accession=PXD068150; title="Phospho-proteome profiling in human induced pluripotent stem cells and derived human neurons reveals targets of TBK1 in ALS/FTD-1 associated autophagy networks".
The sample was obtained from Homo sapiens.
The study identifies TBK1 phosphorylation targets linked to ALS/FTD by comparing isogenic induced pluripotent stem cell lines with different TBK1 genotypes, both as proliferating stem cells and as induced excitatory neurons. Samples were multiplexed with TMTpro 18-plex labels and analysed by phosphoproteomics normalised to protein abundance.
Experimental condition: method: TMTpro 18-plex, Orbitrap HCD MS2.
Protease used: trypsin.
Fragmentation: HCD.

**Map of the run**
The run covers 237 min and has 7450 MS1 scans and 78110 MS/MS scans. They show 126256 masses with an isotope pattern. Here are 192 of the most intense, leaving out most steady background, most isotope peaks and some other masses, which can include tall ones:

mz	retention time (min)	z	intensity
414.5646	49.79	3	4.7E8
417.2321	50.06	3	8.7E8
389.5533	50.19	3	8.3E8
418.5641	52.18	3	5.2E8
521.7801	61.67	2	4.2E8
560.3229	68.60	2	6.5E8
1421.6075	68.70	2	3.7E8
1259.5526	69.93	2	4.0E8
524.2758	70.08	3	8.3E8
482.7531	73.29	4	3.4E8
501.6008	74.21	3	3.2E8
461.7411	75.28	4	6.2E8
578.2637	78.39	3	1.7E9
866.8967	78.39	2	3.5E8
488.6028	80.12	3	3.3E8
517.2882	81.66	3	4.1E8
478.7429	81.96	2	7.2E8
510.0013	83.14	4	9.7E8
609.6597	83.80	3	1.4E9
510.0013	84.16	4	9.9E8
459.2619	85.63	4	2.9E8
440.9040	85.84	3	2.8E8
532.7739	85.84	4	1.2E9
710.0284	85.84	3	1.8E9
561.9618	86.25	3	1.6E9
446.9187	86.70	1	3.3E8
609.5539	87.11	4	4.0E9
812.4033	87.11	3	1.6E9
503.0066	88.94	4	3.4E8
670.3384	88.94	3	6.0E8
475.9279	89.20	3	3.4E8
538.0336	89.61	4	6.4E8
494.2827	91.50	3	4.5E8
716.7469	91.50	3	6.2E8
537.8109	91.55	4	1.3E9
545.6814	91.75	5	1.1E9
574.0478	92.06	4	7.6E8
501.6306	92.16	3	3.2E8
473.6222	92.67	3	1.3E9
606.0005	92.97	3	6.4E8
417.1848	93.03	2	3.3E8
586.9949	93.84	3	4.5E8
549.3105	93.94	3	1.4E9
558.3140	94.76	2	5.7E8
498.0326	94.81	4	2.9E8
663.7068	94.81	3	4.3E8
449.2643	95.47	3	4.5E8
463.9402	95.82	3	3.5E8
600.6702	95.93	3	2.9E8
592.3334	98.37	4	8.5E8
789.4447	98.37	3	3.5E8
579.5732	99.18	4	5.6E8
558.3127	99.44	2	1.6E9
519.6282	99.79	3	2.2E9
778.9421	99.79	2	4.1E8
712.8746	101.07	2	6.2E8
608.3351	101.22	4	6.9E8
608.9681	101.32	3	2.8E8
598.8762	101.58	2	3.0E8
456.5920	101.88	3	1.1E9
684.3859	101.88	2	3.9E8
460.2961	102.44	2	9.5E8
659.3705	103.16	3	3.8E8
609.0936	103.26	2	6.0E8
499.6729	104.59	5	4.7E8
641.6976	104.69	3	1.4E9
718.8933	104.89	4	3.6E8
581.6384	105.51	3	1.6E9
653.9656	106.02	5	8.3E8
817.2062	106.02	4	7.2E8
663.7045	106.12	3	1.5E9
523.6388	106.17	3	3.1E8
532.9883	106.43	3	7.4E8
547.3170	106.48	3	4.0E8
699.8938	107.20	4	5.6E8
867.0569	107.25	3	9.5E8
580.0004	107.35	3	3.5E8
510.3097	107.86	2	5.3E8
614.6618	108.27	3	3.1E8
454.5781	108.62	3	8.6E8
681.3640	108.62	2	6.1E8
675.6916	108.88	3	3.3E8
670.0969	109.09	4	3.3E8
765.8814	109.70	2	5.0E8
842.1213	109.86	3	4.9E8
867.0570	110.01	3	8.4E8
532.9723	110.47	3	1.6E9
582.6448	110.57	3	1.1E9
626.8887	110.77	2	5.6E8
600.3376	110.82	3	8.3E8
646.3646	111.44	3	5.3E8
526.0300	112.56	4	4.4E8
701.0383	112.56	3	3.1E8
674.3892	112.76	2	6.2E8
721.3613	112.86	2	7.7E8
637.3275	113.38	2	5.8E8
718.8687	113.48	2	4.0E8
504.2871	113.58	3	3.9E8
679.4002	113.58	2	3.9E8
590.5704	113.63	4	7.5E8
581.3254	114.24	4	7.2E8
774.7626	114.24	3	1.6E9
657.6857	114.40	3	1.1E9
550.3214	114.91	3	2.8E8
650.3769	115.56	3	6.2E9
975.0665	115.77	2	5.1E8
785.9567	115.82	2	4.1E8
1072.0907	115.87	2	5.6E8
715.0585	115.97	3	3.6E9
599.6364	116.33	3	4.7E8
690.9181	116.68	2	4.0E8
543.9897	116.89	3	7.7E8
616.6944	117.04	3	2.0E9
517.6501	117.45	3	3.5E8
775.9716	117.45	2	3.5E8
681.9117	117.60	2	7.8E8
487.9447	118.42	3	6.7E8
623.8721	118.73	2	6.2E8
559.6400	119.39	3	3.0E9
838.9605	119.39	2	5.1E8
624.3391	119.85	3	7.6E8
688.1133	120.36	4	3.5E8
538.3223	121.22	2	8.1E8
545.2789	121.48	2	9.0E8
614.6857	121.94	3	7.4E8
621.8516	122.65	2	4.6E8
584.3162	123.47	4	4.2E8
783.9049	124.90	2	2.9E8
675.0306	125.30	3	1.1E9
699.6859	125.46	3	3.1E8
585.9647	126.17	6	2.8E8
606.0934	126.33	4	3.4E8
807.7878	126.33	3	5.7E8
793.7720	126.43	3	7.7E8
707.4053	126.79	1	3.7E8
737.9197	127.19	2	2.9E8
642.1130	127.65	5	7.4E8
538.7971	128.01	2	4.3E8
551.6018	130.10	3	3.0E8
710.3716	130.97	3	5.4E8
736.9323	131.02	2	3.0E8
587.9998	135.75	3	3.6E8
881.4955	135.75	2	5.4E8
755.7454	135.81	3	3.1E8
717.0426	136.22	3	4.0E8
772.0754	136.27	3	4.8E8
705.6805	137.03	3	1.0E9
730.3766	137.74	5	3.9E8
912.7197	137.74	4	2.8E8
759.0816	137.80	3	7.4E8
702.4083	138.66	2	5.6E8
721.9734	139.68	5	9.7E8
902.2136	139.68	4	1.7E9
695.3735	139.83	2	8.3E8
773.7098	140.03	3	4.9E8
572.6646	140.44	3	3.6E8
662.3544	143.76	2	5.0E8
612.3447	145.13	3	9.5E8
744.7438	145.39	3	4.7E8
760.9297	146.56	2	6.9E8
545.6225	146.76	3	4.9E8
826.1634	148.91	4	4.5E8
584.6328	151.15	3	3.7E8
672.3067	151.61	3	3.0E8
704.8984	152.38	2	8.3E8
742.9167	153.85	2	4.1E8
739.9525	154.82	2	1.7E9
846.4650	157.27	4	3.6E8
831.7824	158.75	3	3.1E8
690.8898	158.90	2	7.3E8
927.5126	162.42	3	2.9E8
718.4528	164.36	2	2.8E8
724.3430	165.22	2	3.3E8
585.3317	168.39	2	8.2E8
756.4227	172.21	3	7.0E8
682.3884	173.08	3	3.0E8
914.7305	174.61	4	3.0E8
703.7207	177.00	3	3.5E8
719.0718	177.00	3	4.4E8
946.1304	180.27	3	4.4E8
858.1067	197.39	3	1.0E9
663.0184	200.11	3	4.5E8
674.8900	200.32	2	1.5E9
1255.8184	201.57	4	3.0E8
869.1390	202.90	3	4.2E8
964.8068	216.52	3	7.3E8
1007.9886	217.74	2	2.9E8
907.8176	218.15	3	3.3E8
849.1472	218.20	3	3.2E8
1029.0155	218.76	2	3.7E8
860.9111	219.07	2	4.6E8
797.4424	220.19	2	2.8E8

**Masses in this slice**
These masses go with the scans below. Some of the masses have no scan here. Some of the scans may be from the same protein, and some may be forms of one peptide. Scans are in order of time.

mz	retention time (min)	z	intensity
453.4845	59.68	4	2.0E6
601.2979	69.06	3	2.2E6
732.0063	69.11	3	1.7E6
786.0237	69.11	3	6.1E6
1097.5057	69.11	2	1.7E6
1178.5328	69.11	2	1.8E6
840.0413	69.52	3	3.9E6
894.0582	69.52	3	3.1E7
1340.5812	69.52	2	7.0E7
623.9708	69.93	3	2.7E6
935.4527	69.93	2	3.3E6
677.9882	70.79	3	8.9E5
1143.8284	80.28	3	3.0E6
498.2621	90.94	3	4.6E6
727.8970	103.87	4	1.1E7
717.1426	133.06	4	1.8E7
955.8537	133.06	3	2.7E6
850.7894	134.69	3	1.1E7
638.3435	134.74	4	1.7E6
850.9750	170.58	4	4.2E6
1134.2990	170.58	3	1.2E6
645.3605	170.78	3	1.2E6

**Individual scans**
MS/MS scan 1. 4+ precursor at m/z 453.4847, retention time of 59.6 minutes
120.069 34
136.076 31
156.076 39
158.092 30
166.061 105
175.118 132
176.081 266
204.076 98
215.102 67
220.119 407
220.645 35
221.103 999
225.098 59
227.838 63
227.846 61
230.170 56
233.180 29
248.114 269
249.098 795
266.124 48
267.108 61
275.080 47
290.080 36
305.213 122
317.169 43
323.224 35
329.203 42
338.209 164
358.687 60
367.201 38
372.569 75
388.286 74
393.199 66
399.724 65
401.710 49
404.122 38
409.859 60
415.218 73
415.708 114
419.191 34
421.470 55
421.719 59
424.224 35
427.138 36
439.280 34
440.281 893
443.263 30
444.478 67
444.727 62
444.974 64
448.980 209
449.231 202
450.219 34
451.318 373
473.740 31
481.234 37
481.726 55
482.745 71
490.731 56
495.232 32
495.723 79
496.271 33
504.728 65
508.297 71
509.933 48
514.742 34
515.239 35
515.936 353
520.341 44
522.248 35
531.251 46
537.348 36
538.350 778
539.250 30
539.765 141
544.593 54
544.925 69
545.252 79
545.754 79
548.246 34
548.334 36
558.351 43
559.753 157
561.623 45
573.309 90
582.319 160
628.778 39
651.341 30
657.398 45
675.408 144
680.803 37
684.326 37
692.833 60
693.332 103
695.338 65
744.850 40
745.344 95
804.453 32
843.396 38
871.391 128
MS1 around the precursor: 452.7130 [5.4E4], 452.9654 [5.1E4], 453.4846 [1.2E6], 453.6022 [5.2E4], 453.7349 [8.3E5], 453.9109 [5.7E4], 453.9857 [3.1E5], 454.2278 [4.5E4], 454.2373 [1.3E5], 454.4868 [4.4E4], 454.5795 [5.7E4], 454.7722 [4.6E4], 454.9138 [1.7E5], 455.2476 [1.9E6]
Annotation: 451.318 -> y1+; 538.350 -> y2+; 675.408 -> y3+; 338.209 -> y3++; 804.453 -> y4+; 482.745 -> y5++; 539.765 -> y6++; 367.201 -> b3++; 424.224 -> b4++; 680.803 -> b8++; 520.341 -> y2-H2O+; 657.398 -> y3-H2O+; 329.203 -> y3-H2O++; 473.740 -> y5-H2O++; 531.251 -> y6-NH3++; 358.687 -> b3-NH3++; 415.218 -> b4-H2O++; 415.708 -> b4-NH3++; 495.232 -> b5-H2O++; 495.723 -> b5-NH3++; 559.753 -> b6-H2O++; 628.778 -> b7-NH3++; 448.980 -> precursor-H2O++++; 449.231 -> precursor-NH3++++; 404.122 -> internal NC[Carbamidomethyl]E; 427.138 -> internal C[Carbamidomethyl]EH; 136.076 -> imm. Y; 305.213 -> intact tag
Best match: [TMTpro]-QHYNC[Carbamidomethyl]EHSK[TMTpro]
Confidence in the match: high, 99%
Protein: Serpin H1 (SERPINH1, P50454)

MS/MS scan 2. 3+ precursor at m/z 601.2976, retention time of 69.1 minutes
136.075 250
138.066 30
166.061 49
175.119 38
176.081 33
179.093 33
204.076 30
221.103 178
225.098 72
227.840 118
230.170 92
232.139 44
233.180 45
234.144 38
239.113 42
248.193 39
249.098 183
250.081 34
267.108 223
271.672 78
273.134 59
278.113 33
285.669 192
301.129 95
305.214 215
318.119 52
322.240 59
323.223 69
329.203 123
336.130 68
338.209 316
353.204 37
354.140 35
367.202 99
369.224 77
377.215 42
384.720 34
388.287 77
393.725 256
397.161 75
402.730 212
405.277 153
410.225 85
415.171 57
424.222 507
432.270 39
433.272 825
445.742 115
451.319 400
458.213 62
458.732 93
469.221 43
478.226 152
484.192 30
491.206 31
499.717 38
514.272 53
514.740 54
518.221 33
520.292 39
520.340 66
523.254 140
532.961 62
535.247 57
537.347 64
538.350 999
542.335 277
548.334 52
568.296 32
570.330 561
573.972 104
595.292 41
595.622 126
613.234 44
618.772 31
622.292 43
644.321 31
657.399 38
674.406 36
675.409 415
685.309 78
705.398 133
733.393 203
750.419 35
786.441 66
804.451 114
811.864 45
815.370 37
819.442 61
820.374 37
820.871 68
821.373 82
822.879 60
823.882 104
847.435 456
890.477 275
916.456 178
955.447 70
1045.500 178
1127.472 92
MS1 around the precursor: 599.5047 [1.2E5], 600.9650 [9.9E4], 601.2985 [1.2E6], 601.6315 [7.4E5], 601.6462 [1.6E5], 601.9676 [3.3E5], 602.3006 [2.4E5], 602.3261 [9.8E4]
Relative to scan 1, this peptide measures about 9.04 Da lighter. Recurring here: that scan's b3++, b4++, y1+, y2+, y3+, y3++ and y4+. Shifted by that mass, divided by the ion's charge: scan 1's y5++ to 478.226, y6++ to 535.247.
Annotation: 451.319 -> y1+; 538.350 -> y2+; 675.409 -> y3+; 338.209 -> y3++; 804.451 -> y4+; 402.730 -> y4++; 955.447 -> y5+; 478.226 -> y5++; 535.247 -> y6++; 685.309 -> y8++; 433.272 -> b1+; 570.330 -> b2+; 285.669 -> b2++; 733.393 -> b3+; 367.202 -> b3++; 847.435 -> b4+; 424.222 -> b4++; 499.717 -> b5++; 1127.472 -> b6+; 520.340 -> y2-H2O+; 657.399 -> y3-H2O+; 329.203 -> y3-H2O++; 786.441 -> y4-H2O+; 393.725 -> y4-H2O++; 469.221 -> y5-H2O++; 491.206 -> b5-NH3++; 405.277 -> a1+; 542.335 -> a2+; 705.398 -> a3+; 819.442 -> a4+; 595.292 -> precursor-H2O+++; 595.622 -> precursor-NH3+++; 225.098 -> internal HS; 239.113 -> internal EH-CO; 249.098 -> internal EH-H2O; 267.108 -> internal EH; 273.134 -> internal HY-CO; 278.113 -> internal YN; 301.129 -> internal HY; 336.130 -> internal EHS-H2O; 354.140 -> internal EHS; 415.171 -> internal HYN; 136.075 -> imm. Y; 305.214 -> intact tag
Best match: [TMTpro]-QHYNC[Trioxidation]EHSK[TMTpro]
Confidence in the match: fairly high, 90%
Protein: Serpin H1 (SERPINH1, P50454)

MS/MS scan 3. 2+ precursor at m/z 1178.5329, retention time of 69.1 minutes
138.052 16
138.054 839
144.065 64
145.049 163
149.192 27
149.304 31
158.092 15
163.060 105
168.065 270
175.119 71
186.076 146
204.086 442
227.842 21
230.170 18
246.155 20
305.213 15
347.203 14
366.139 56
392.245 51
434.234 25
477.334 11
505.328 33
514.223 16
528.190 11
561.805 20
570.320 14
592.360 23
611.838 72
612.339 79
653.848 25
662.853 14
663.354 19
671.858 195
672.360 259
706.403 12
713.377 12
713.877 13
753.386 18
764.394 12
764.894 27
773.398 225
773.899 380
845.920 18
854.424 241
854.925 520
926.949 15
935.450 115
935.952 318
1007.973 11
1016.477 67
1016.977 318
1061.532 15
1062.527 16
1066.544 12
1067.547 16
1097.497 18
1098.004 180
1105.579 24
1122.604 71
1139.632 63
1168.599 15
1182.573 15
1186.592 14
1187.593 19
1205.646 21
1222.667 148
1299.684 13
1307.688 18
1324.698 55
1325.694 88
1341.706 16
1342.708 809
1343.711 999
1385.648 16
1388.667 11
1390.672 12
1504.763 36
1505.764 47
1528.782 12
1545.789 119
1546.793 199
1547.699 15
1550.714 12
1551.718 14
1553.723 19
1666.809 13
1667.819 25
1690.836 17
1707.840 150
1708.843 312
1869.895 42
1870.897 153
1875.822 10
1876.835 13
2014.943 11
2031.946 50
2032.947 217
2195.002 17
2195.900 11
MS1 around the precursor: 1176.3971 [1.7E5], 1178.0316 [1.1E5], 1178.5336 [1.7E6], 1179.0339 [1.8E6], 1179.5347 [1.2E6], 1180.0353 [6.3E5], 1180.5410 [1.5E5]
Annotation: 175.119 -> y1+; 246.155 -> y2+; 347.203 -> y3+; 434.234 -> y4+; 392.245 -> b1+; 505.328 -> b2+; 592.360 -> b3+; 706.403 -> b4+; 158.092 -> y1-NH3+; 477.334 -> a2+; 138.054 -> oxonium HexNAc fragment; 144.065 -> oxonium HexNAc fragment; 168.065 -> oxonium HexNAc-2H2O; 186.076 -> oxonium HexNAc-H2O; 204.086 -> oxonium HexNAc; 366.139 -> oxonium HexHexNAc; 528.190 -> oxonium Hex2HexNAc; 570.320 -> Y0++; 671.858 -> Y1++; 773.398 -> Y2++; 854.424 -> Y3++; 935.450 -> Y4++; 1016.477 -> Y5++; 1139.632 -> Y0+; 1342.708 -> Y1+; 1545.789 -> Y2+; 1707.840 -> Y3+; 1869.895 -> Y4+; 2031.946 -> Y5+; 305.213 -> intact tag; 672.360 -> Y1++ iso1; 773.899 -> Y2++ iso1; 1343.711 -> Y1+ iso1; 1546.793 -> Y2+ iso1
Best match: [TMTpro]-SLSN[Glycan:HexNAc2Hex5]STAR
Confidence in the match: fairly high, 90%
Protein: Serpin H1 (SERPINH1, P50454)

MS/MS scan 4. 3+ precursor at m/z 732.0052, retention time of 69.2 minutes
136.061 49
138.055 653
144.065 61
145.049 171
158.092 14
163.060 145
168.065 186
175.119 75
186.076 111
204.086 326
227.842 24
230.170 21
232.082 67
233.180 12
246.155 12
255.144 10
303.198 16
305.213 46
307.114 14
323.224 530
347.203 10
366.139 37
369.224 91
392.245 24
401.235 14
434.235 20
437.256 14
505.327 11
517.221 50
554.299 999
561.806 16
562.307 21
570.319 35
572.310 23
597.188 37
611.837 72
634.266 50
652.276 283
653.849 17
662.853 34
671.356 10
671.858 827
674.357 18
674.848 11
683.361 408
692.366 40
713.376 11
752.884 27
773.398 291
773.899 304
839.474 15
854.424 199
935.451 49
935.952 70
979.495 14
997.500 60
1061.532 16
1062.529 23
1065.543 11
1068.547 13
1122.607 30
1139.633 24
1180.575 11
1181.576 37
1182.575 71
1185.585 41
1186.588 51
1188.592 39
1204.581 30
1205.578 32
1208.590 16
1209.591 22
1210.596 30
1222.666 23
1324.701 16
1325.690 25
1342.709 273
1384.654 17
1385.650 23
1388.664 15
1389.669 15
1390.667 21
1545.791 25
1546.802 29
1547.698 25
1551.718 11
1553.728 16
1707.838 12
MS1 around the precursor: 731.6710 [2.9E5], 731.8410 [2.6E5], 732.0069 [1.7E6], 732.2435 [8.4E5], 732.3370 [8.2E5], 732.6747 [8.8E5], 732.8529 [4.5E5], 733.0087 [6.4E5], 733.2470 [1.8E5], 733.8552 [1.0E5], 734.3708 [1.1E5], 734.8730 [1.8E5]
Annotation: 175.119 -> y1+; 246.155 -> y2+; 347.203 -> y3+; 434.235 -> y4+; 392.245 -> b1+; 505.327 -> b2+; 158.092 -> y1-NH3+; 138.055 -> oxonium HexNAc fragment; 144.065 -> oxonium HexNAc fragment; 168.065 -> oxonium HexNAc-2H2O; 186.076 -> oxonium HexNAc-H2O; 204.086 -> oxonium HexNAc; 366.139 -> oxonium HexHexNAc; 570.319 -> Y0++; 671.858 -> Y1++; 773.398 -> Y2++; 854.424 -> Y3++; 935.451 -> Y4++; 1139.633 -> Y0+; 1342.709 -> Y1+; 1545.791 -> Y2+; 1707.838 -> Y3+; 305.213 -> intact tag; 773.899 -> Y2++ iso1; 935.952 -> Y4++ iso1; 1546.802 -> Y2+ iso1
Best match: [TMTpro]-SLSN[Glycan:HexNAc2Hex4]STAR
Confidence in the match: fairly high, 90%
Protein: Serpin H1 (SERPINH1, P50454)

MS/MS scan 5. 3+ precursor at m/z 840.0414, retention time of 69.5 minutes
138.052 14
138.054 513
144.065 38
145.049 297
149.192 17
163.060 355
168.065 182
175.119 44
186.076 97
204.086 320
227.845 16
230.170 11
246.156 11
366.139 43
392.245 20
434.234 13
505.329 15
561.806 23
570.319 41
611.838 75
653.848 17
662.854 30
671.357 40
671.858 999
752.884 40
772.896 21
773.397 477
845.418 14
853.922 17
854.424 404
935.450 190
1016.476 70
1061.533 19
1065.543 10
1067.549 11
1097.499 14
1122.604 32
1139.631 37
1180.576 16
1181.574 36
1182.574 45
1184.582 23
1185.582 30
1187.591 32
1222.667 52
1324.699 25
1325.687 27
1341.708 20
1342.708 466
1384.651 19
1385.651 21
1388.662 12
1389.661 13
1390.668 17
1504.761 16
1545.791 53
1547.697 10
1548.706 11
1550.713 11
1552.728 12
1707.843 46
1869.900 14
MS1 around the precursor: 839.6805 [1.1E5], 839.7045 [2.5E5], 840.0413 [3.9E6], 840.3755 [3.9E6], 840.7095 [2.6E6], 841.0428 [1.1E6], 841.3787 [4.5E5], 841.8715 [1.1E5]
Annotation: 175.119 -> y1+; 246.156 -> y2+; 434.234 -> y4+; 392.245 -> b1+; 505.329 -> b2+; 138.054 -> oxonium HexNAc fragment; 144.065 -> oxonium HexNAc fragment; 168.065 -> oxonium HexNAc-2H2O; 186.076 -> oxonium HexNAc-H2O; 204.086 -> oxonium HexNAc; 366.139 -> oxonium HexHexNAc; 570.319 -> Y0++; 671.858 -> Y1++; 773.397 -> Y2++; 854.424 -> Y3++; 935.450 -> Y4++; 1016.476 -> Y5++; 1139.631 -> Y0+; 1342.708 -> Y1+; 1545.791 -> Y2+; 1707.843 -> Y3+; 1869.900 -> Y4+
Best match: [TMTpro]-SLSN[Glycan:HexNAc2Hex6]STAR
Confidence in the match: fairly high, 90%
Protein: Serpin H1 (SERPINH1, P50454)

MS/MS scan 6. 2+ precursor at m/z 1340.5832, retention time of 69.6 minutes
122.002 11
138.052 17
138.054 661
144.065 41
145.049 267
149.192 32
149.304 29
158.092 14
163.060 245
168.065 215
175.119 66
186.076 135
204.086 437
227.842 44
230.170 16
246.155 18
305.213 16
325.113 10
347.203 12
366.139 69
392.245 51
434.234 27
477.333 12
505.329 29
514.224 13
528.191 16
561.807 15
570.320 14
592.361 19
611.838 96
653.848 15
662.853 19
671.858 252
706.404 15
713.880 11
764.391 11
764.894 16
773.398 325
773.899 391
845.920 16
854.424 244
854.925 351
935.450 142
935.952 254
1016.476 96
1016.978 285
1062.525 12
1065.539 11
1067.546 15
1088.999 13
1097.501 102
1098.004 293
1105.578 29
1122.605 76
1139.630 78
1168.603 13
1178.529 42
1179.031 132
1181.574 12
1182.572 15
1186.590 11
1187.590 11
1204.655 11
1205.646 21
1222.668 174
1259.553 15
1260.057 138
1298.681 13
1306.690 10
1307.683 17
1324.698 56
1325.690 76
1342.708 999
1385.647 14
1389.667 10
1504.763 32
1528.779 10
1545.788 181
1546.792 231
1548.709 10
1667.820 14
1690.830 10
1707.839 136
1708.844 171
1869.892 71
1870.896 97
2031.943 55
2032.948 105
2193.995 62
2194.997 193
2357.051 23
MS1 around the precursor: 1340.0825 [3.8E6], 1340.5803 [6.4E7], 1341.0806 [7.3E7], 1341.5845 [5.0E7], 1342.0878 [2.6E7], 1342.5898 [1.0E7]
Annotation: 175.119 -> y1+; 246.155 -> y2+; 347.203 -> y3+; 434.234 -> y4+; 392.245 -> b1+; 505.329 -> b2+; 592.361 -> b3+; 706.404 -> b4+; 158.092 -> y1-NH3+; 477.333 -> a2+; 138.054 -> oxonium HexNAc fragment; 144.065 -> oxonium HexNAc fragment; 168.065 -> oxonium HexNAc-2H2O; 186.076 -> oxonium HexNAc-H2O; 204.086 -> oxonium HexNAc; 366.139 -> oxonium HexHexNAc; 528.191 -> oxonium Hex2HexNAc; 570.320 -> Y0++; 671.858 -> Y1++; 773.398 -> Y2++; 854.424 -> Y3++; 935.450 -> Y4++; 1016.476 -> Y5++; 1139.630 -> Y0+; 1342.708 -> Y1+; 1545.788 -> Y2+; 1707.839 -> Y3+; 1869.892 -> Y4+; 2031.943 -> Y5+; 305.213 -> intact tag; 773.899 -> Y2++ iso1; 854.925 -> Y3++ iso1; 935.952 -> Y4++ iso1; 1546.792 -> Y2+ iso1; 1708.844 -> Y3+ iso1; 1870.896 -> Y4+ iso1; 2032.948 -> Y5+ iso1
Best match: [TMTpro]-SLSN[Glycan:HexNAc2Hex7]STAR
Confidence in the match: fairly high, 90%
Protein: Serpin H1 (SERPINH1, P50454)

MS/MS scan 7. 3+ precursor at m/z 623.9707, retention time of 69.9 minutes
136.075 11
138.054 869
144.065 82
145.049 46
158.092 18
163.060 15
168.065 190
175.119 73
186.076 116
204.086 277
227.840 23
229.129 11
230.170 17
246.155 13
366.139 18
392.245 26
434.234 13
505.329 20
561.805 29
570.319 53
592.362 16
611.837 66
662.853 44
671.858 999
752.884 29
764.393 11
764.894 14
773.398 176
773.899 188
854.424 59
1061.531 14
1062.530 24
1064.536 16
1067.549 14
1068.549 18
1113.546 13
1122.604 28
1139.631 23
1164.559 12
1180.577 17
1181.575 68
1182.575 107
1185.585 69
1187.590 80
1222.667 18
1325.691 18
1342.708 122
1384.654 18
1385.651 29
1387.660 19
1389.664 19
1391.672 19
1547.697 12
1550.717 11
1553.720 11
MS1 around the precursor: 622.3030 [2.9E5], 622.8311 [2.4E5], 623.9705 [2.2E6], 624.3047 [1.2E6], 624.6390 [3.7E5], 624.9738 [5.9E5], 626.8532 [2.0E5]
Annotation: 175.119 -> y1+; 246.155 -> y2+; 434.234 -> y4+; 392.245 -> b1+; 505.329 -> b2+; 592.362 -> b3+; 158.092 -> y1-NH3+; 229.129 -> y2-NH3+; 138.054 -> oxonium HexNAc fragment; 144.065 -> oxonium HexNAc fragment; 168.065 -> oxonium HexNAc-2H2O; 186.076 -> oxonium HexNAc-H2O; 204.086 -> oxonium HexNAc; 366.139 -> oxonium HexHexNAc; 570.319 -> Y0++; 671.858 -> Y1++; 773.398 -> Y2++; 854.424 -> Y3++; 1139.631 -> Y0+; 1342.708 -> Y1+; 773.899 -> Y2++ iso1
Best match: [TMTpro]-SLSN[Glycan:HexNAc2Hex2]STAR
Confidence in the match: fairly high, 90%
Protein: Serpin H1 (SERPINH1, P50454)

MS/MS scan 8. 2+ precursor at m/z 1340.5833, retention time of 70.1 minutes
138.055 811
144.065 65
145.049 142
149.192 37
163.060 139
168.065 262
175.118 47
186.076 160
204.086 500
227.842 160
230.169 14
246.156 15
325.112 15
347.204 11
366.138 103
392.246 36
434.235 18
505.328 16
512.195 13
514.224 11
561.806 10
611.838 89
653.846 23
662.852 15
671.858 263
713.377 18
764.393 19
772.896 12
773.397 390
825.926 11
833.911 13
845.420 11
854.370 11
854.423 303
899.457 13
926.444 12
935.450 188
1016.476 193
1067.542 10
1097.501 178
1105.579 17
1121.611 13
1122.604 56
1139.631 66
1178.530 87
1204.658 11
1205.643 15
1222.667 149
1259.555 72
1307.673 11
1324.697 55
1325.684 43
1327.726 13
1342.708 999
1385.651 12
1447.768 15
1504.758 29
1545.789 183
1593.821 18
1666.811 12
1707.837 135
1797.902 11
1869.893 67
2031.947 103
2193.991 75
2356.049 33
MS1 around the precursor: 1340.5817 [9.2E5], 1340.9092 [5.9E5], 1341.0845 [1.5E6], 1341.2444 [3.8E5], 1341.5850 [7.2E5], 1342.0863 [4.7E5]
Annotation: 175.118 -> y1+; 246.156 -> y2+; 347.204 -> y3+; 434.235 -> y4+; 392.246 -> b1+; 505.328 -> b2+; 138.055 -> oxonium HexNAc fragment; 144.065 -> oxonium HexNAc fragment; 168.065 -> oxonium HexNAc-2H2O; 186.076 -> oxonium HexNAc-H2O; 204.086 -> oxonium HexNAc; 366.138 -> oxonium HexHexNAc; 671.858 -> Y1++; 773.397 -> Y2++; 854.423 -> Y3++; 935.450 -> Y4++; 1016.476 -> Y5++; 1139.631 -> Y0+; 1342.708 -> Y1+; 1545.789 -> Y2+; 1707.837 -> Y3+; 1869.893 -> Y4+; 2031.947 -> Y5+
Best match: [TMTpro]-SLSNSTAR with an N-glycan of about 1541 Da, composition not settled
Confidence in the match: fairly high, 90%
Protein: Serpin H1 (SERPINH1, P50454)

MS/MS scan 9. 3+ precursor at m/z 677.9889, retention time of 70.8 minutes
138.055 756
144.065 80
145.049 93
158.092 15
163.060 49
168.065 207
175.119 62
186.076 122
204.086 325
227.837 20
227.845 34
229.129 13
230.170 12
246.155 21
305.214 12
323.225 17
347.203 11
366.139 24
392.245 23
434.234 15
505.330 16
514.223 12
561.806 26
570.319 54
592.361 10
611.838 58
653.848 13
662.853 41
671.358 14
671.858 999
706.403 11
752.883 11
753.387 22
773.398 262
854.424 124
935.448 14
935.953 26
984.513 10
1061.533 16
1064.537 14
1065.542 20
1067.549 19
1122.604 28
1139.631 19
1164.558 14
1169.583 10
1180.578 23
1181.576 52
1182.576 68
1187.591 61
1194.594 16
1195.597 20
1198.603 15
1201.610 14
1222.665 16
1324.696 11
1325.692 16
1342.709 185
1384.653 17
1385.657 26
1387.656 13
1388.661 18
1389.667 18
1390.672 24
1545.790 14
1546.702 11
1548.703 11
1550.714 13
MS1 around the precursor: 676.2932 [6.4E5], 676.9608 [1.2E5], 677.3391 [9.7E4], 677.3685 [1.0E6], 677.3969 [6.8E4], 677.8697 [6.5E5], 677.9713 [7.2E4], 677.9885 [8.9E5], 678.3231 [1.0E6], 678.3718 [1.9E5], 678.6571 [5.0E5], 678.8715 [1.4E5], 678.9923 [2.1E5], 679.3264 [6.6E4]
Annotation: 175.119 -> y1+; 246.155 -> y2+; 347.203 -> y3+; 434.234 -> y4+; 392.245 -> b1+; 505.330 -> b2+; 592.361 -> b3+; 706.403 -> b4+; 158.092 -> y1-NH3+; 229.129 -> y2-NH3+; 138.055 -> oxonium HexNAc fragment; 144.065 -> oxonium HexNAc fragment; 168.065 -> oxonium HexNAc-2H2O; 186.076 -> oxonium HexNAc-H2O; 204.086 -> oxonium HexNAc; 366.139 -> oxonium HexHexNAc; 570.319 -> Y0++; 671.858 -> Y1++; 773.398 -> Y2++; 854.424 -> Y3++; 935.448 -> Y4++; 1139.631 -> Y0+; 1342.709 -> Y1+; 1545.790 -> Y2+; 305.214 -> intact tag; 935.953 -> Y4++ iso1
Best match: [TMTpro]-SLSN[Glycan:HexNAc2Hex3]STAR
Confidence in the match: fairly high, 90%
Protein: Serpin H1 (SERPINH1, P50454)

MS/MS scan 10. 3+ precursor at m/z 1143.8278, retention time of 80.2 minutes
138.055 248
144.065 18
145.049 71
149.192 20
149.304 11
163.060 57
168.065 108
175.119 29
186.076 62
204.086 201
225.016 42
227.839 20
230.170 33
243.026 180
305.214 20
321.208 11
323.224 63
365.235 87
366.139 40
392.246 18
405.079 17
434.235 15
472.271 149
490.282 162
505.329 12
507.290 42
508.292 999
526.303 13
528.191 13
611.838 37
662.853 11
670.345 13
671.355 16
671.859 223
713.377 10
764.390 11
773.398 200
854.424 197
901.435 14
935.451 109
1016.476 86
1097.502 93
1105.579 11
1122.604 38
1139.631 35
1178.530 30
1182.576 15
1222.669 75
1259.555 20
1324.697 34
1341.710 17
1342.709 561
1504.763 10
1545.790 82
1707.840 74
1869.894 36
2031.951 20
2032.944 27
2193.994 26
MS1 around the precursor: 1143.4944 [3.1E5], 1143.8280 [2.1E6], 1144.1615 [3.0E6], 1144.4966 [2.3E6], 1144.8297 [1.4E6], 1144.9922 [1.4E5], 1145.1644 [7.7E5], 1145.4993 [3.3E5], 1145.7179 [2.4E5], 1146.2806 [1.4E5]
Annotation: 175.119 -> y1+; 434.235 -> y4+; 392.246 -> b1+; 505.329 -> b2+; 138.055 -> oxonium HexNAc fragment; 144.065 -> oxonium HexNAc fragment; 168.065 -> oxonium HexNAc-2H2O; 186.076 -> oxonium HexNAc-H2O; 204.086 -> oxonium HexNAc; 366.139 -> oxonium HexHexNAc; 528.191 -> oxonium Hex2HexNAc; 671.859 -> Y1++; 773.398 -> Y2++; 854.424 -> Y3++; 935.451 -> Y4++; 1016.476 -> Y5++; 1139.631 -> Y0+; 1342.709 -> Y1+; 1545.790 -> Y2+; 1707.840 -> Y3+; 1869.894 -> Y4+; 2031.951 -> Y5+; 305.214 -> intact tag; 2032.944 -> Y5+ iso1
Best match: [TMTpro]-SLSNSTAR, glycosylated (about 2288 Da of glycan, composition uncertain), taking the precursor as the M+2 isotope peak
Confidence in the match: fairly high, 90%
Protein: Serpin H1 (SERPINH1, P50454)

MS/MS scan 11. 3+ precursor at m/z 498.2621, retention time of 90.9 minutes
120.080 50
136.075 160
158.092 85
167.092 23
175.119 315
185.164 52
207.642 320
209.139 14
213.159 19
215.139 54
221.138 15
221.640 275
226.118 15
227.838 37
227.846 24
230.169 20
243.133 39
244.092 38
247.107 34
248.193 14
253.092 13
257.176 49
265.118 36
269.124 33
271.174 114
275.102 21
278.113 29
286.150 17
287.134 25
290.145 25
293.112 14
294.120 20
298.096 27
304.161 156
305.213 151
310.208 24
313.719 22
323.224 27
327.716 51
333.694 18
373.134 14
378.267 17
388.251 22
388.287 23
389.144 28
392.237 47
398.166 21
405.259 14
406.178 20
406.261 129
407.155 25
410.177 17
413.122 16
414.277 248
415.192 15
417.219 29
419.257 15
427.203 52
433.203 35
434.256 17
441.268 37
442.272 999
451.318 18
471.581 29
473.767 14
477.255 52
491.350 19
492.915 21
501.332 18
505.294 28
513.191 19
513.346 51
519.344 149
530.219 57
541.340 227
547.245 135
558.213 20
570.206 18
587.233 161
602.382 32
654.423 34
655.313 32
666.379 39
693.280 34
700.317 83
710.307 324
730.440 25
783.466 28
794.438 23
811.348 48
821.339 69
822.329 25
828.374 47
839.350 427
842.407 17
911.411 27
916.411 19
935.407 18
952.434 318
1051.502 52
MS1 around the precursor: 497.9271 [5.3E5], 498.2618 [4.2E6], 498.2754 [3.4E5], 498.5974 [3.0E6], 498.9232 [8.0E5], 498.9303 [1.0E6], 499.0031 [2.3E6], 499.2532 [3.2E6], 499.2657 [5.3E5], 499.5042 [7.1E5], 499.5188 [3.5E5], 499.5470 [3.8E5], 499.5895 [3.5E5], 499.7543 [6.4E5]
Annotation: 175.119 -> y1+; 304.161 -> y2+; 433.203 -> y3+; 547.245 -> y4+; 710.307 -> y5+; 839.350 -> y6+; 952.434 -> y7+; 1051.502 -> y8+; 442.272 -> b1+; 221.640 -> b1++; 541.340 -> b2+; 271.174 -> b2++; 654.423 -> b3+; 327.716 -> b3++; 783.466 -> b4+; 392.237 -> b4++; 473.767 -> b5++; 158.092 -> y1-NH3+; 286.150 -> y2-H2O+; 287.134 -> y2-NH3+; 415.192 -> y3-H2O+; 530.219 -> y4-NH3+; 265.118 -> y4-H2O++; 693.280 -> y5-NH3+; 821.339 -> y6-H2O+; 822.329 -> y6-NH3+; 935.407 -> y7-NH3+; 414.277 -> a1+; 513.346 -> a2+; 185.164 -> internal VL-CO; 213.159 -> internal VL; 215.139 -> internal LE-CO; 243.133 -> internal LE; 244.092 -> internal NE; 275.102 -> internal EY-H2O; 278.113 -> internal YN; 293.112 -> internal EY; 373.134 -> internal NEE; 389.144 -> internal EYN-H2O; 407.155 -> internal EYN; 136.075 -> imm. Y; 305.213 -> intact tag
Best match: [TMTpro]-HVLEYNEER
Confidence in the match: high, 99%
Protein: U3 small nucleolar ribonucleoprotein protein IMP3 (IMP3, Q9NV31)
Apparently also in the isolation window: [TMTpro]-TIM[Oxidation]QLC[Carbamidomethyl]HDR, charge 3, m/z 498.59; its peaks: 290.145 -> y2+; 427.203 -> y3+; 519.344 -> b2+; 587.233 -> y4+; 666.379 -> b3+; 700.317 -> y5+; 794.438 -> b4+; 828.374 -> y6+

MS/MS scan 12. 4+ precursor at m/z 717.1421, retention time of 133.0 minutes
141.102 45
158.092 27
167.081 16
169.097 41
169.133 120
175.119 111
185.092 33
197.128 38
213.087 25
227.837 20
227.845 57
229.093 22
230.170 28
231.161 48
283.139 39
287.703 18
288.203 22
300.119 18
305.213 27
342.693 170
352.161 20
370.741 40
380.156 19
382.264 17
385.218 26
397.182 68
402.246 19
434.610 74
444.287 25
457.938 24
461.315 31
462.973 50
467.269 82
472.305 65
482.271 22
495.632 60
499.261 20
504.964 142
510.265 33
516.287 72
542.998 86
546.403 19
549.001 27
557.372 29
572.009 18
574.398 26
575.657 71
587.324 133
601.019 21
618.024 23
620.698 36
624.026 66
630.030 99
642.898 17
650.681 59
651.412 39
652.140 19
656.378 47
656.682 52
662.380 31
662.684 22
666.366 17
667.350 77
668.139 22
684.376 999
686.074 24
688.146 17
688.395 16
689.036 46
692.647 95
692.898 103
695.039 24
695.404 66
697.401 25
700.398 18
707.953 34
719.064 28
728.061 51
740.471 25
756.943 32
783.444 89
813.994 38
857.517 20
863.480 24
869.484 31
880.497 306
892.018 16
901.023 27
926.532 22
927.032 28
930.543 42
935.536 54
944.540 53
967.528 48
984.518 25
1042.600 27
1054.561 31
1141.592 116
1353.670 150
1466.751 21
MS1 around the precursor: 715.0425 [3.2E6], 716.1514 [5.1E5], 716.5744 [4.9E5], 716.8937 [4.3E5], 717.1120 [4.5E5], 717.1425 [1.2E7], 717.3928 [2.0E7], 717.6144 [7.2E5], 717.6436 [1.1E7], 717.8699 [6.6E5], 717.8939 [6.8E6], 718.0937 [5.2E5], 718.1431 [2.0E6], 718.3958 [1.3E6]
Annotation: 175.119 -> y1+; 288.203 -> y2+; 402.246 -> y3+; 516.287 -> y4+; 587.324 -> y5+; 684.376 -> y6+; 342.693 -> y6++; 783.444 -> y7+; 880.497 -> y8+; 967.528 -> y9+; 1054.561 -> y10+; 1141.592 -> y11+; 1353.670 -> y13+; 1466.751 -> y14+; 461.315 -> b1+; 231.161 -> b1++; 574.398 -> b2+; 287.703 -> b2++; 700.398 -> b6++; 467.269 -> b6+++; 756.943 -> b7++; 504.964 -> b7+++; 575.657 -> b9+++; 662.684 -> b12+++; 695.039 -> b13+++; 728.061 -> b14+++; 158.092 -> y1-NH3+; 385.218 -> y3-NH3+; 499.261 -> y4-NH3+; 667.350 -> y6-NH3+; 557.372 -> b2-NH3+; 740.471 -> b4-H3PO4+; 370.741 -> b4-H3PO4++; 651.412 -> b6-H3PO4++; 707.953 -> b7-H3PO4++; 813.994 -> b9-H3PO4++; 901.023 -> b11-H3PO4++; 944.540 -> b12-H3PO4++; 984.518 -> b12-H2O++; 1042.600 -> b14-H3PO4++; 546.403 -> a2+; 692.647 -> precursor-H3PO4++++; 141.102 -> internal PA-CO; 167.081 -> internal SP-H2O; 169.097 -> internal PA; 169.133 -> internal PV-CO; 185.092 -> internal SP; 197.128 -> internal PV; 213.087 -> internal PD; 229.093 -> internal NN; 283.139 -> internal PAN; 300.119 -> internal PDS; 397.182 -> internal PANN; 510.265 -> internal PANNI; 305.213 -> intact tag; 692.898 -> precursor-H3PO4++++ iso1
Best match: [TMTpro]-RLPS[Phospho]K[TMTpro]ELPDSSSPVPANNIR
Confidence in the match: high, 99%
Protein: Poly(A) polymerase gamma (PAPOLG, Q9BWT3)

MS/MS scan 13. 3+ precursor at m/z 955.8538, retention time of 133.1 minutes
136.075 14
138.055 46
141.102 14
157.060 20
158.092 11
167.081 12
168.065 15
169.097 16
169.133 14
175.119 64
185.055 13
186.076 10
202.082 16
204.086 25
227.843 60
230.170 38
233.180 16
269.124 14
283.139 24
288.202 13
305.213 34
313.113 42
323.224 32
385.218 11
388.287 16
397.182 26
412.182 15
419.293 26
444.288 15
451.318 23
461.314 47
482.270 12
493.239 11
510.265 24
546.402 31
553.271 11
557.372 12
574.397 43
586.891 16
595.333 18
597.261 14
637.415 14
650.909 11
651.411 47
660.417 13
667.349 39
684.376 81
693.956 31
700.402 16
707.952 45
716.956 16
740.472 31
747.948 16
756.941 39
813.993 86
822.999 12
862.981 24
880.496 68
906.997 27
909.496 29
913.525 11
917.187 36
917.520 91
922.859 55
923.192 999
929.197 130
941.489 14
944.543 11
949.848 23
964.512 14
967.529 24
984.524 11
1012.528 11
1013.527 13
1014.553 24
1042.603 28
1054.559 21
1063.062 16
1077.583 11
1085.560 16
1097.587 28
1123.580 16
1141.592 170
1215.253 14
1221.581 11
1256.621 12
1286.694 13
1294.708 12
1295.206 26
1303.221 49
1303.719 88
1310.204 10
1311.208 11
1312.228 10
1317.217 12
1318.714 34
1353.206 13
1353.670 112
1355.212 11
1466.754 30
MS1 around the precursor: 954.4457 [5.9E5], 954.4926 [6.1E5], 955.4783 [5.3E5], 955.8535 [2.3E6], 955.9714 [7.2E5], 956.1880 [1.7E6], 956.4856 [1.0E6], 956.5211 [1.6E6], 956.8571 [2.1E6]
The same neutral mass as scan 12, at another charge and at about the same time. The peaks in common include scan 12's y2+, y6+, y8+, y9+, y10+, y11+, y13+ and y14+.
Annotation: 175.119 -> y1+; 288.202 -> y2+; 684.376 -> y6+; 880.496 -> y8+; 967.529 -> y9+; 1054.559 -> y10+; 1141.592 -> y11+; 1256.621 -> y12+; 1353.670 -> y13+; 1466.754 -> y14+; 1014.553 -> y16++; 461.314 -> b1+; 574.397 -> b2+; 700.402 -> b6++; 756.941 -> b7++; 862.981 -> b9++; 158.092 -> y1-NH3+; 385.218 -> y3-NH3+; 667.349 -> y6-NH3+; 1123.580 -> y11-H2O+; 1097.587 -> y18-H3PO4++; 557.372 -> b2-NH3+; 740.472 -> b4-H3PO4+; 586.891 -> b5-H3PO4++; 651.411 -> b6-H3PO4++; 707.952 -> b7-H3PO4++; 813.993 -> b9-H3PO4++; 944.543 -> b12-H3PO4++; 984.524 -> b12-H2O++; 1042.603 -> b14-H3PO4++; 546.402 -> a2+; 923.192 -> precursor-H3PO4+++; 949.848 -> precursor-H2O+++; 141.102 -> internal PA-CO; 169.097 -> internal PA; 283.139 -> internal PAN; 397.182 -> internal PANN; 510.265 -> internal PANNI; 305.213 -> intact tag
Best match: [TMTpro]-RLPS[Phospho]K[TMTpro]ELPDSSSPVPANNIR
Confidence in the match: high, 99%
Protein: Poly(A) polymerase gamma (PAPOLG, Q9BWT3)

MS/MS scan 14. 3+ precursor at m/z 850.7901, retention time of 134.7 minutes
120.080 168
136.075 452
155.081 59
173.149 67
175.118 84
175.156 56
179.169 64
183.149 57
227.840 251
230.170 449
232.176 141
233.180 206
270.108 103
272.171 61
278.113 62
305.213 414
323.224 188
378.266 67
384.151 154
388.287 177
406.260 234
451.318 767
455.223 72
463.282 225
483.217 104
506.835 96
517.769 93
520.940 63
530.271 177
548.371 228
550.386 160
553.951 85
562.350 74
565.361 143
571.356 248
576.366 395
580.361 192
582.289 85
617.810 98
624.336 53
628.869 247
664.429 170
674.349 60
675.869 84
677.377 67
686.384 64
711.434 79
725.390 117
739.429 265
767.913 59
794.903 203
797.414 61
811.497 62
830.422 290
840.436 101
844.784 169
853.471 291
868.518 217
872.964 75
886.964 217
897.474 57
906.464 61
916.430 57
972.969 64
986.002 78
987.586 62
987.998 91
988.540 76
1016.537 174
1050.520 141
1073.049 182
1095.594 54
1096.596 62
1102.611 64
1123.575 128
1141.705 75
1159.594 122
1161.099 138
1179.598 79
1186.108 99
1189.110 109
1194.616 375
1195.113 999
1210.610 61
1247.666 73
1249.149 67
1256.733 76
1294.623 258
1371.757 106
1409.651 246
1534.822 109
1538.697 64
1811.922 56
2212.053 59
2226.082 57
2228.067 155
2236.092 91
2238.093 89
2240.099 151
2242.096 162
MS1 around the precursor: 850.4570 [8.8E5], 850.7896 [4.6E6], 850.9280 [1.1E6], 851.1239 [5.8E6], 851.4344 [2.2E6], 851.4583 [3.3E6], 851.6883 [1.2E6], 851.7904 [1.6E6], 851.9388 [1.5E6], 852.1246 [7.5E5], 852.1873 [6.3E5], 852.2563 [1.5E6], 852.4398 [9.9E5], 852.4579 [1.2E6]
Annotation: 451.318 -> y1+; 580.361 -> y2+; 506.835 -> y3++; 1141.705 -> y4+; 571.356 -> y4++; 1256.733 -> y5+; 628.869 -> y5++; 1371.757 -> y6+; 686.384 -> y6++; 1534.822 -> y7+; 767.913 -> y7++; 1811.922 -> y9+; 906.464 -> y9++; 987.998 -> y10++; 1073.049 -> y12++; 406.260 -> b1+; 463.282 -> b2+; 576.366 -> b3+; 739.429 -> b4+; 853.471 -> b5+; 1016.537 -> b6+; 1179.598 -> b7+; 1294.623 -> b8+; 1409.651 -> b9+; 1538.697 -> b10+; 986.002 -> b11++; 1050.520 -> b12++; 562.350 -> y2-H2O+; 677.377 -> y6-H2O++; 840.436 -> y8-H2O++; 378.266 -> a1+; 548.371 -> a3+; 711.434 -> a4+; 988.540 -> a6+; 844.784 -> precursor-H2O+++; 278.113 -> internal YN; 136.075 -> imm. Y; 305.213 -> intact tag
Best match: [TMTpro]-TGLYNYYDDEK[TMTpro]EK[TMTpro]
Confidence in the match: high, 99%
Protein: Serpin H1 (SERPINH1, P50454)

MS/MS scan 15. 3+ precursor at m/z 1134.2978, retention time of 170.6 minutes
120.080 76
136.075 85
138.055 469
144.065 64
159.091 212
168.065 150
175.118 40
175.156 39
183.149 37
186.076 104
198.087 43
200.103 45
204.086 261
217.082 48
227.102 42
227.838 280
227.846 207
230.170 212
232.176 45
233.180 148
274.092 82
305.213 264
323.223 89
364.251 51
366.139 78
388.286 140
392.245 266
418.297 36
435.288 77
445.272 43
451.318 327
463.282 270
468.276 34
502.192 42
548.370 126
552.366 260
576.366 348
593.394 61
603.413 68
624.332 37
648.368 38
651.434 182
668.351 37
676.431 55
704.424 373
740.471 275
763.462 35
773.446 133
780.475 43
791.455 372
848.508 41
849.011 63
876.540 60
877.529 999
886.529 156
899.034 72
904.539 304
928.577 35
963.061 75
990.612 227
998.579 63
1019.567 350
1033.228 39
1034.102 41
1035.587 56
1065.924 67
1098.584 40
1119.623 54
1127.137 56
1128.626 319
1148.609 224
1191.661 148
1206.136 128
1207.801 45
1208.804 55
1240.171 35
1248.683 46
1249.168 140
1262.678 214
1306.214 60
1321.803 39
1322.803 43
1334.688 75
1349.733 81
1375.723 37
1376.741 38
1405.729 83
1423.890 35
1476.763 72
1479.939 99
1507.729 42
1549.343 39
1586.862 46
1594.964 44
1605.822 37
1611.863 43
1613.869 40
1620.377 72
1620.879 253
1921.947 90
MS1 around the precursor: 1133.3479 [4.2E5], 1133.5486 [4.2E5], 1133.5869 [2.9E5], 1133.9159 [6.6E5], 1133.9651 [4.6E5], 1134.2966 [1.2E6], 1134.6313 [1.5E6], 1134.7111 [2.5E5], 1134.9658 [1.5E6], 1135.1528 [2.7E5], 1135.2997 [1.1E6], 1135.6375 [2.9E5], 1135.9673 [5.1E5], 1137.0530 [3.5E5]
Annotation: 451.318 -> y1+; 552.366 -> y2+; 651.434 -> y3+; 780.475 -> y4+; 877.529 -> y5+; 990.612 -> y6+; 1479.939 -> y8+; 740.471 -> y8++; 1594.964 -> y9+; 848.508 -> y10++; 899.034 -> y11++; 963.061 -> y12++; 998.579 -> y13++; 1034.102 -> y14++; 1127.137 -> y15++; 1191.661 -> y16++; 1249.168 -> y17++; 392.245 -> b1+; 463.282 -> b2+; 576.366 -> b3+; 704.424 -> b4+; 791.455 -> b5+; 904.539 -> b6+; 1019.567 -> b7+; 1148.609 -> b8+; 1334.688 -> b9+; 1405.729 -> b10+; 1476.763 -> b11+; 1921.947 -> b15+; 1206.136 -> b17++; 1262.678 -> b18++; 1375.723 -> b20++; 1240.171 -> y17-H2O++; 445.272 -> b2-H2O+; 773.446 -> b5-H2O+; 886.529 -> b6-H2O+; 364.251 -> a1+; 435.288 -> a2+; 548.370 -> a3+; 676.431 -> a4+; 763.462 -> a5+; 876.540 -> a6+; 1128.626 -> precursor-NH3+++; 200.103 -> internal AQ; 217.082 -> internal TD; 227.102 -> internal PE; 502.192 -> internal N[Deamidated]EWA; 603.413 -> internal GK[TMTpro]L; 159.091 -> imm. W; 305.213 -> intact tag; 849.011 -> y10++ iso1
Best match: [TMTpro]-SALQSIN[Deamidated]EWAAQTTDGK[TMTpro]LPEVTK[TMTpro]
Confidence in the match: high, 99%
Protein: Serpin H1 (SERPINH1, P50454)

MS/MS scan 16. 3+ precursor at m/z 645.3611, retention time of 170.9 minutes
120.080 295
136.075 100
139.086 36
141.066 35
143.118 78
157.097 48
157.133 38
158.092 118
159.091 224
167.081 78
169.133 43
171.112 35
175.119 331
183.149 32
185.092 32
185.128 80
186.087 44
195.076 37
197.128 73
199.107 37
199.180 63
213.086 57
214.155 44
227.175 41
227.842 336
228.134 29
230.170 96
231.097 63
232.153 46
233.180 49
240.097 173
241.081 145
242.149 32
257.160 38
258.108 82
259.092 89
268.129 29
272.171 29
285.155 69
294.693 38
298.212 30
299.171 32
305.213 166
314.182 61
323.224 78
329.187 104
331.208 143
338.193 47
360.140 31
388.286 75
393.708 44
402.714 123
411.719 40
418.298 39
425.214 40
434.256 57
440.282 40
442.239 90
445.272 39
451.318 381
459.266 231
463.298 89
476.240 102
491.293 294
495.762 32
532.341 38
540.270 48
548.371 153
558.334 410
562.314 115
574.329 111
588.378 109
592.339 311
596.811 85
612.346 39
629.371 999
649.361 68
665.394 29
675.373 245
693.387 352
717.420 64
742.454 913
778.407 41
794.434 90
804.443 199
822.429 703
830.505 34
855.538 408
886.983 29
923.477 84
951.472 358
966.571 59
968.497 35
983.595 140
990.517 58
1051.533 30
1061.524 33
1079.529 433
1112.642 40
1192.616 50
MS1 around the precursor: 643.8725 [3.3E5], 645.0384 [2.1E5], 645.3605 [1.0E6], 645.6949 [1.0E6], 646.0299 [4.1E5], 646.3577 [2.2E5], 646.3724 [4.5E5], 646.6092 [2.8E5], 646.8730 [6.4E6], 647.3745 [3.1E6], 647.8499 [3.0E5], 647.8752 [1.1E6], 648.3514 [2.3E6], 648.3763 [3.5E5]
Annotation: 175.119 -> y1+; 331.208 -> y3+; 459.266 -> y4+; 558.334 -> y5+; 629.371 -> y6+; 742.454 -> y7+; 855.538 -> y8+; 983.595 -> y9+; 1112.642 -> y10+; 491.293 -> b1+; 592.339 -> b2+; 693.387 -> b3+; 822.429 -> b4+; 951.472 -> b5+; 1079.529 -> b6+; 1192.616 -> b7+; 158.092 -> y1-NH3+; 257.160 -> y2-NH3+; 314.182 -> y3-NH3+; 442.239 -> y4-NH3+; 612.346 -> y6-NH3+; 966.571 -> y9-NH3+; 574.329 -> b2-H2O+; 675.373 -> b3-H2O+; 1061.524 -> b6-H2O+; 463.298 -> a1+; 665.394 -> a3+; 794.434 -> a4+; 923.477 -> a5+; 1051.533 -> a6+; 143.118 -> internal AV-CO; 157.097 -> internal GV; 157.133 -> internal LA-CO; 171.112 -> internal AV; 185.128 -> internal LA; 186.087 -> internal QG; 199.180 -> internal LL-CO; 213.086 -> internal TE-H2O; 214.155 -> internal QL-CO; 227.175 -> internal LL; 228.134 -> internal VQ; 231.097 -> internal TE; 240.097 -> internal EQ-H2O; 241.081 -> internal EE-H2O; 242.149 -> internal QL; 258.108 -> internal EQ; 259.092 -> internal EE; 285.155 -> internal VQG; 298.212 -> internal LLA; 299.171 -> internal AVQ; 360.140 -> internal TEE; 159.091 -> imm. W; 305.213 -> intact tag
Best match: [TMTpro]-WTTEEQLLAVQGVR
Confidence in the match: high, 99%
Protein: REST corepressor 3 (RCOR3, Q9P2K3)
Apparently also in the isolation window: [TMTpro]-EQIEWLIEHK[TMTpro], charge 3, m/z 645.04; its peaks: 451.318 -> y1+; 562.314 -> b2+; 588.378 -> y2+; 717.420 -> y3+; 804.443 -> b4+; 830.505 -> y4+; 990.517 -> b5+

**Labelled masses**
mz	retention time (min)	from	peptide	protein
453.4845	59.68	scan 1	[TMTpro]-QHYNC[Carbamidomethyl]EHSK[TMTpro]	SERPINH1
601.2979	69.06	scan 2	[TMTpro]-QHYNC[Trioxidation]EHSK[TMTpro]	SERPINH1
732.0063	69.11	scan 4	[TMTpro]-SLSN[Glycan:HexNAc2Hex4]STAR	SERPINH1
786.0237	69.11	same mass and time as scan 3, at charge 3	[TMTpro]-SLSN[Glycan:HexNAc2Hex5]STAR	SERPINH1
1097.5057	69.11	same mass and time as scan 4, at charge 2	[TMTpro]-SLSN[Glycan:HexNAc2Hex4]STAR	SERPINH1
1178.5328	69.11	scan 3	[TMTpro]-SLSN[Glycan:HexNAc2Hex5]STAR	SERPINH1
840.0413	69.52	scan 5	[TMTpro]-SLSN[Glycan:HexNAc2Hex6]STAR	SERPINH1
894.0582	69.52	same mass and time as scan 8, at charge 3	[TMTpro]-SLSNSTAR with an N-glycan of about 1541 Da, composition not settled	SERPINH1
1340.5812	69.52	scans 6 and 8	[TMTpro]-SLSN[Glycan:HexNAc2Hex7]STAR	SERPINH1
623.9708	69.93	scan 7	[TMTpro]-SLSN[Glycan:HexNAc2Hex2]STAR	SERPINH1
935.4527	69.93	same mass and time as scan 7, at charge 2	[TMTpro]-SLSN[Glycan:HexNAc2Hex2]STAR	SERPINH1
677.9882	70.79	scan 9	[TMTpro]-SLSN[Glycan:HexNAc2Hex3]STAR	SERPINH1
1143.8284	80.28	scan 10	[TMTpro]-SLSNSTAR plus an N-glycan near 2288 Da; its composition is open, taking the precursor as the M+2 isotope peak	SERPINH1
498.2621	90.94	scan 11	[TMTpro]-HVLEYNEER	IMP3
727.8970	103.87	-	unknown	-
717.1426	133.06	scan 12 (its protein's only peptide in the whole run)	[TMTpro]-RLPS[Phospho]K[TMTpro]ELPDSSSPVPANNIR	PAPOLG (rests on one peptide)
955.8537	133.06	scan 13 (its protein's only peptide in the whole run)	[TMTpro]-RLPS[Phospho]K[TMTpro]ELPDSSSPVPANNIR	PAPOLG (rests on one peptide)
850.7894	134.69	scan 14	[TMTpro]-TGLYNYYDDEK[TMTpro]EK[TMTpro]	SERPINH1
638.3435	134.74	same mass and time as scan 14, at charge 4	[TMTpro]-TGLYNYYDDEK[TMTpro]EK[TMTpro]	SERPINH1
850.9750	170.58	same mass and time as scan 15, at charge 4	[TMTpro]-SALQSIN[Deamidated]EWAAQTTDGK[TMTpro]LPEVTK[TMTpro]	SERPINH1
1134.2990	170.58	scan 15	[TMTpro]-SALQSIN[Deamidated]EWAAQTTDGK[TMTpro]LPEVTK[TMTpro]	SERPINH1
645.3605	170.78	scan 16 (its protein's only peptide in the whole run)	[TMTpro]-WTTEEQLLAVQGVR	RCOR3 (rests on one peptide)

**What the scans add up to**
- Scans 1, 2, 3, 4, 5, 6, 7, 8, 9, 10, 14 and 15: 4 peptides of Serpin H1 (SERPINH1, P50454). These scans cover residues 117-124, 152-160, 168-190 and 240-252 of its 418 residues.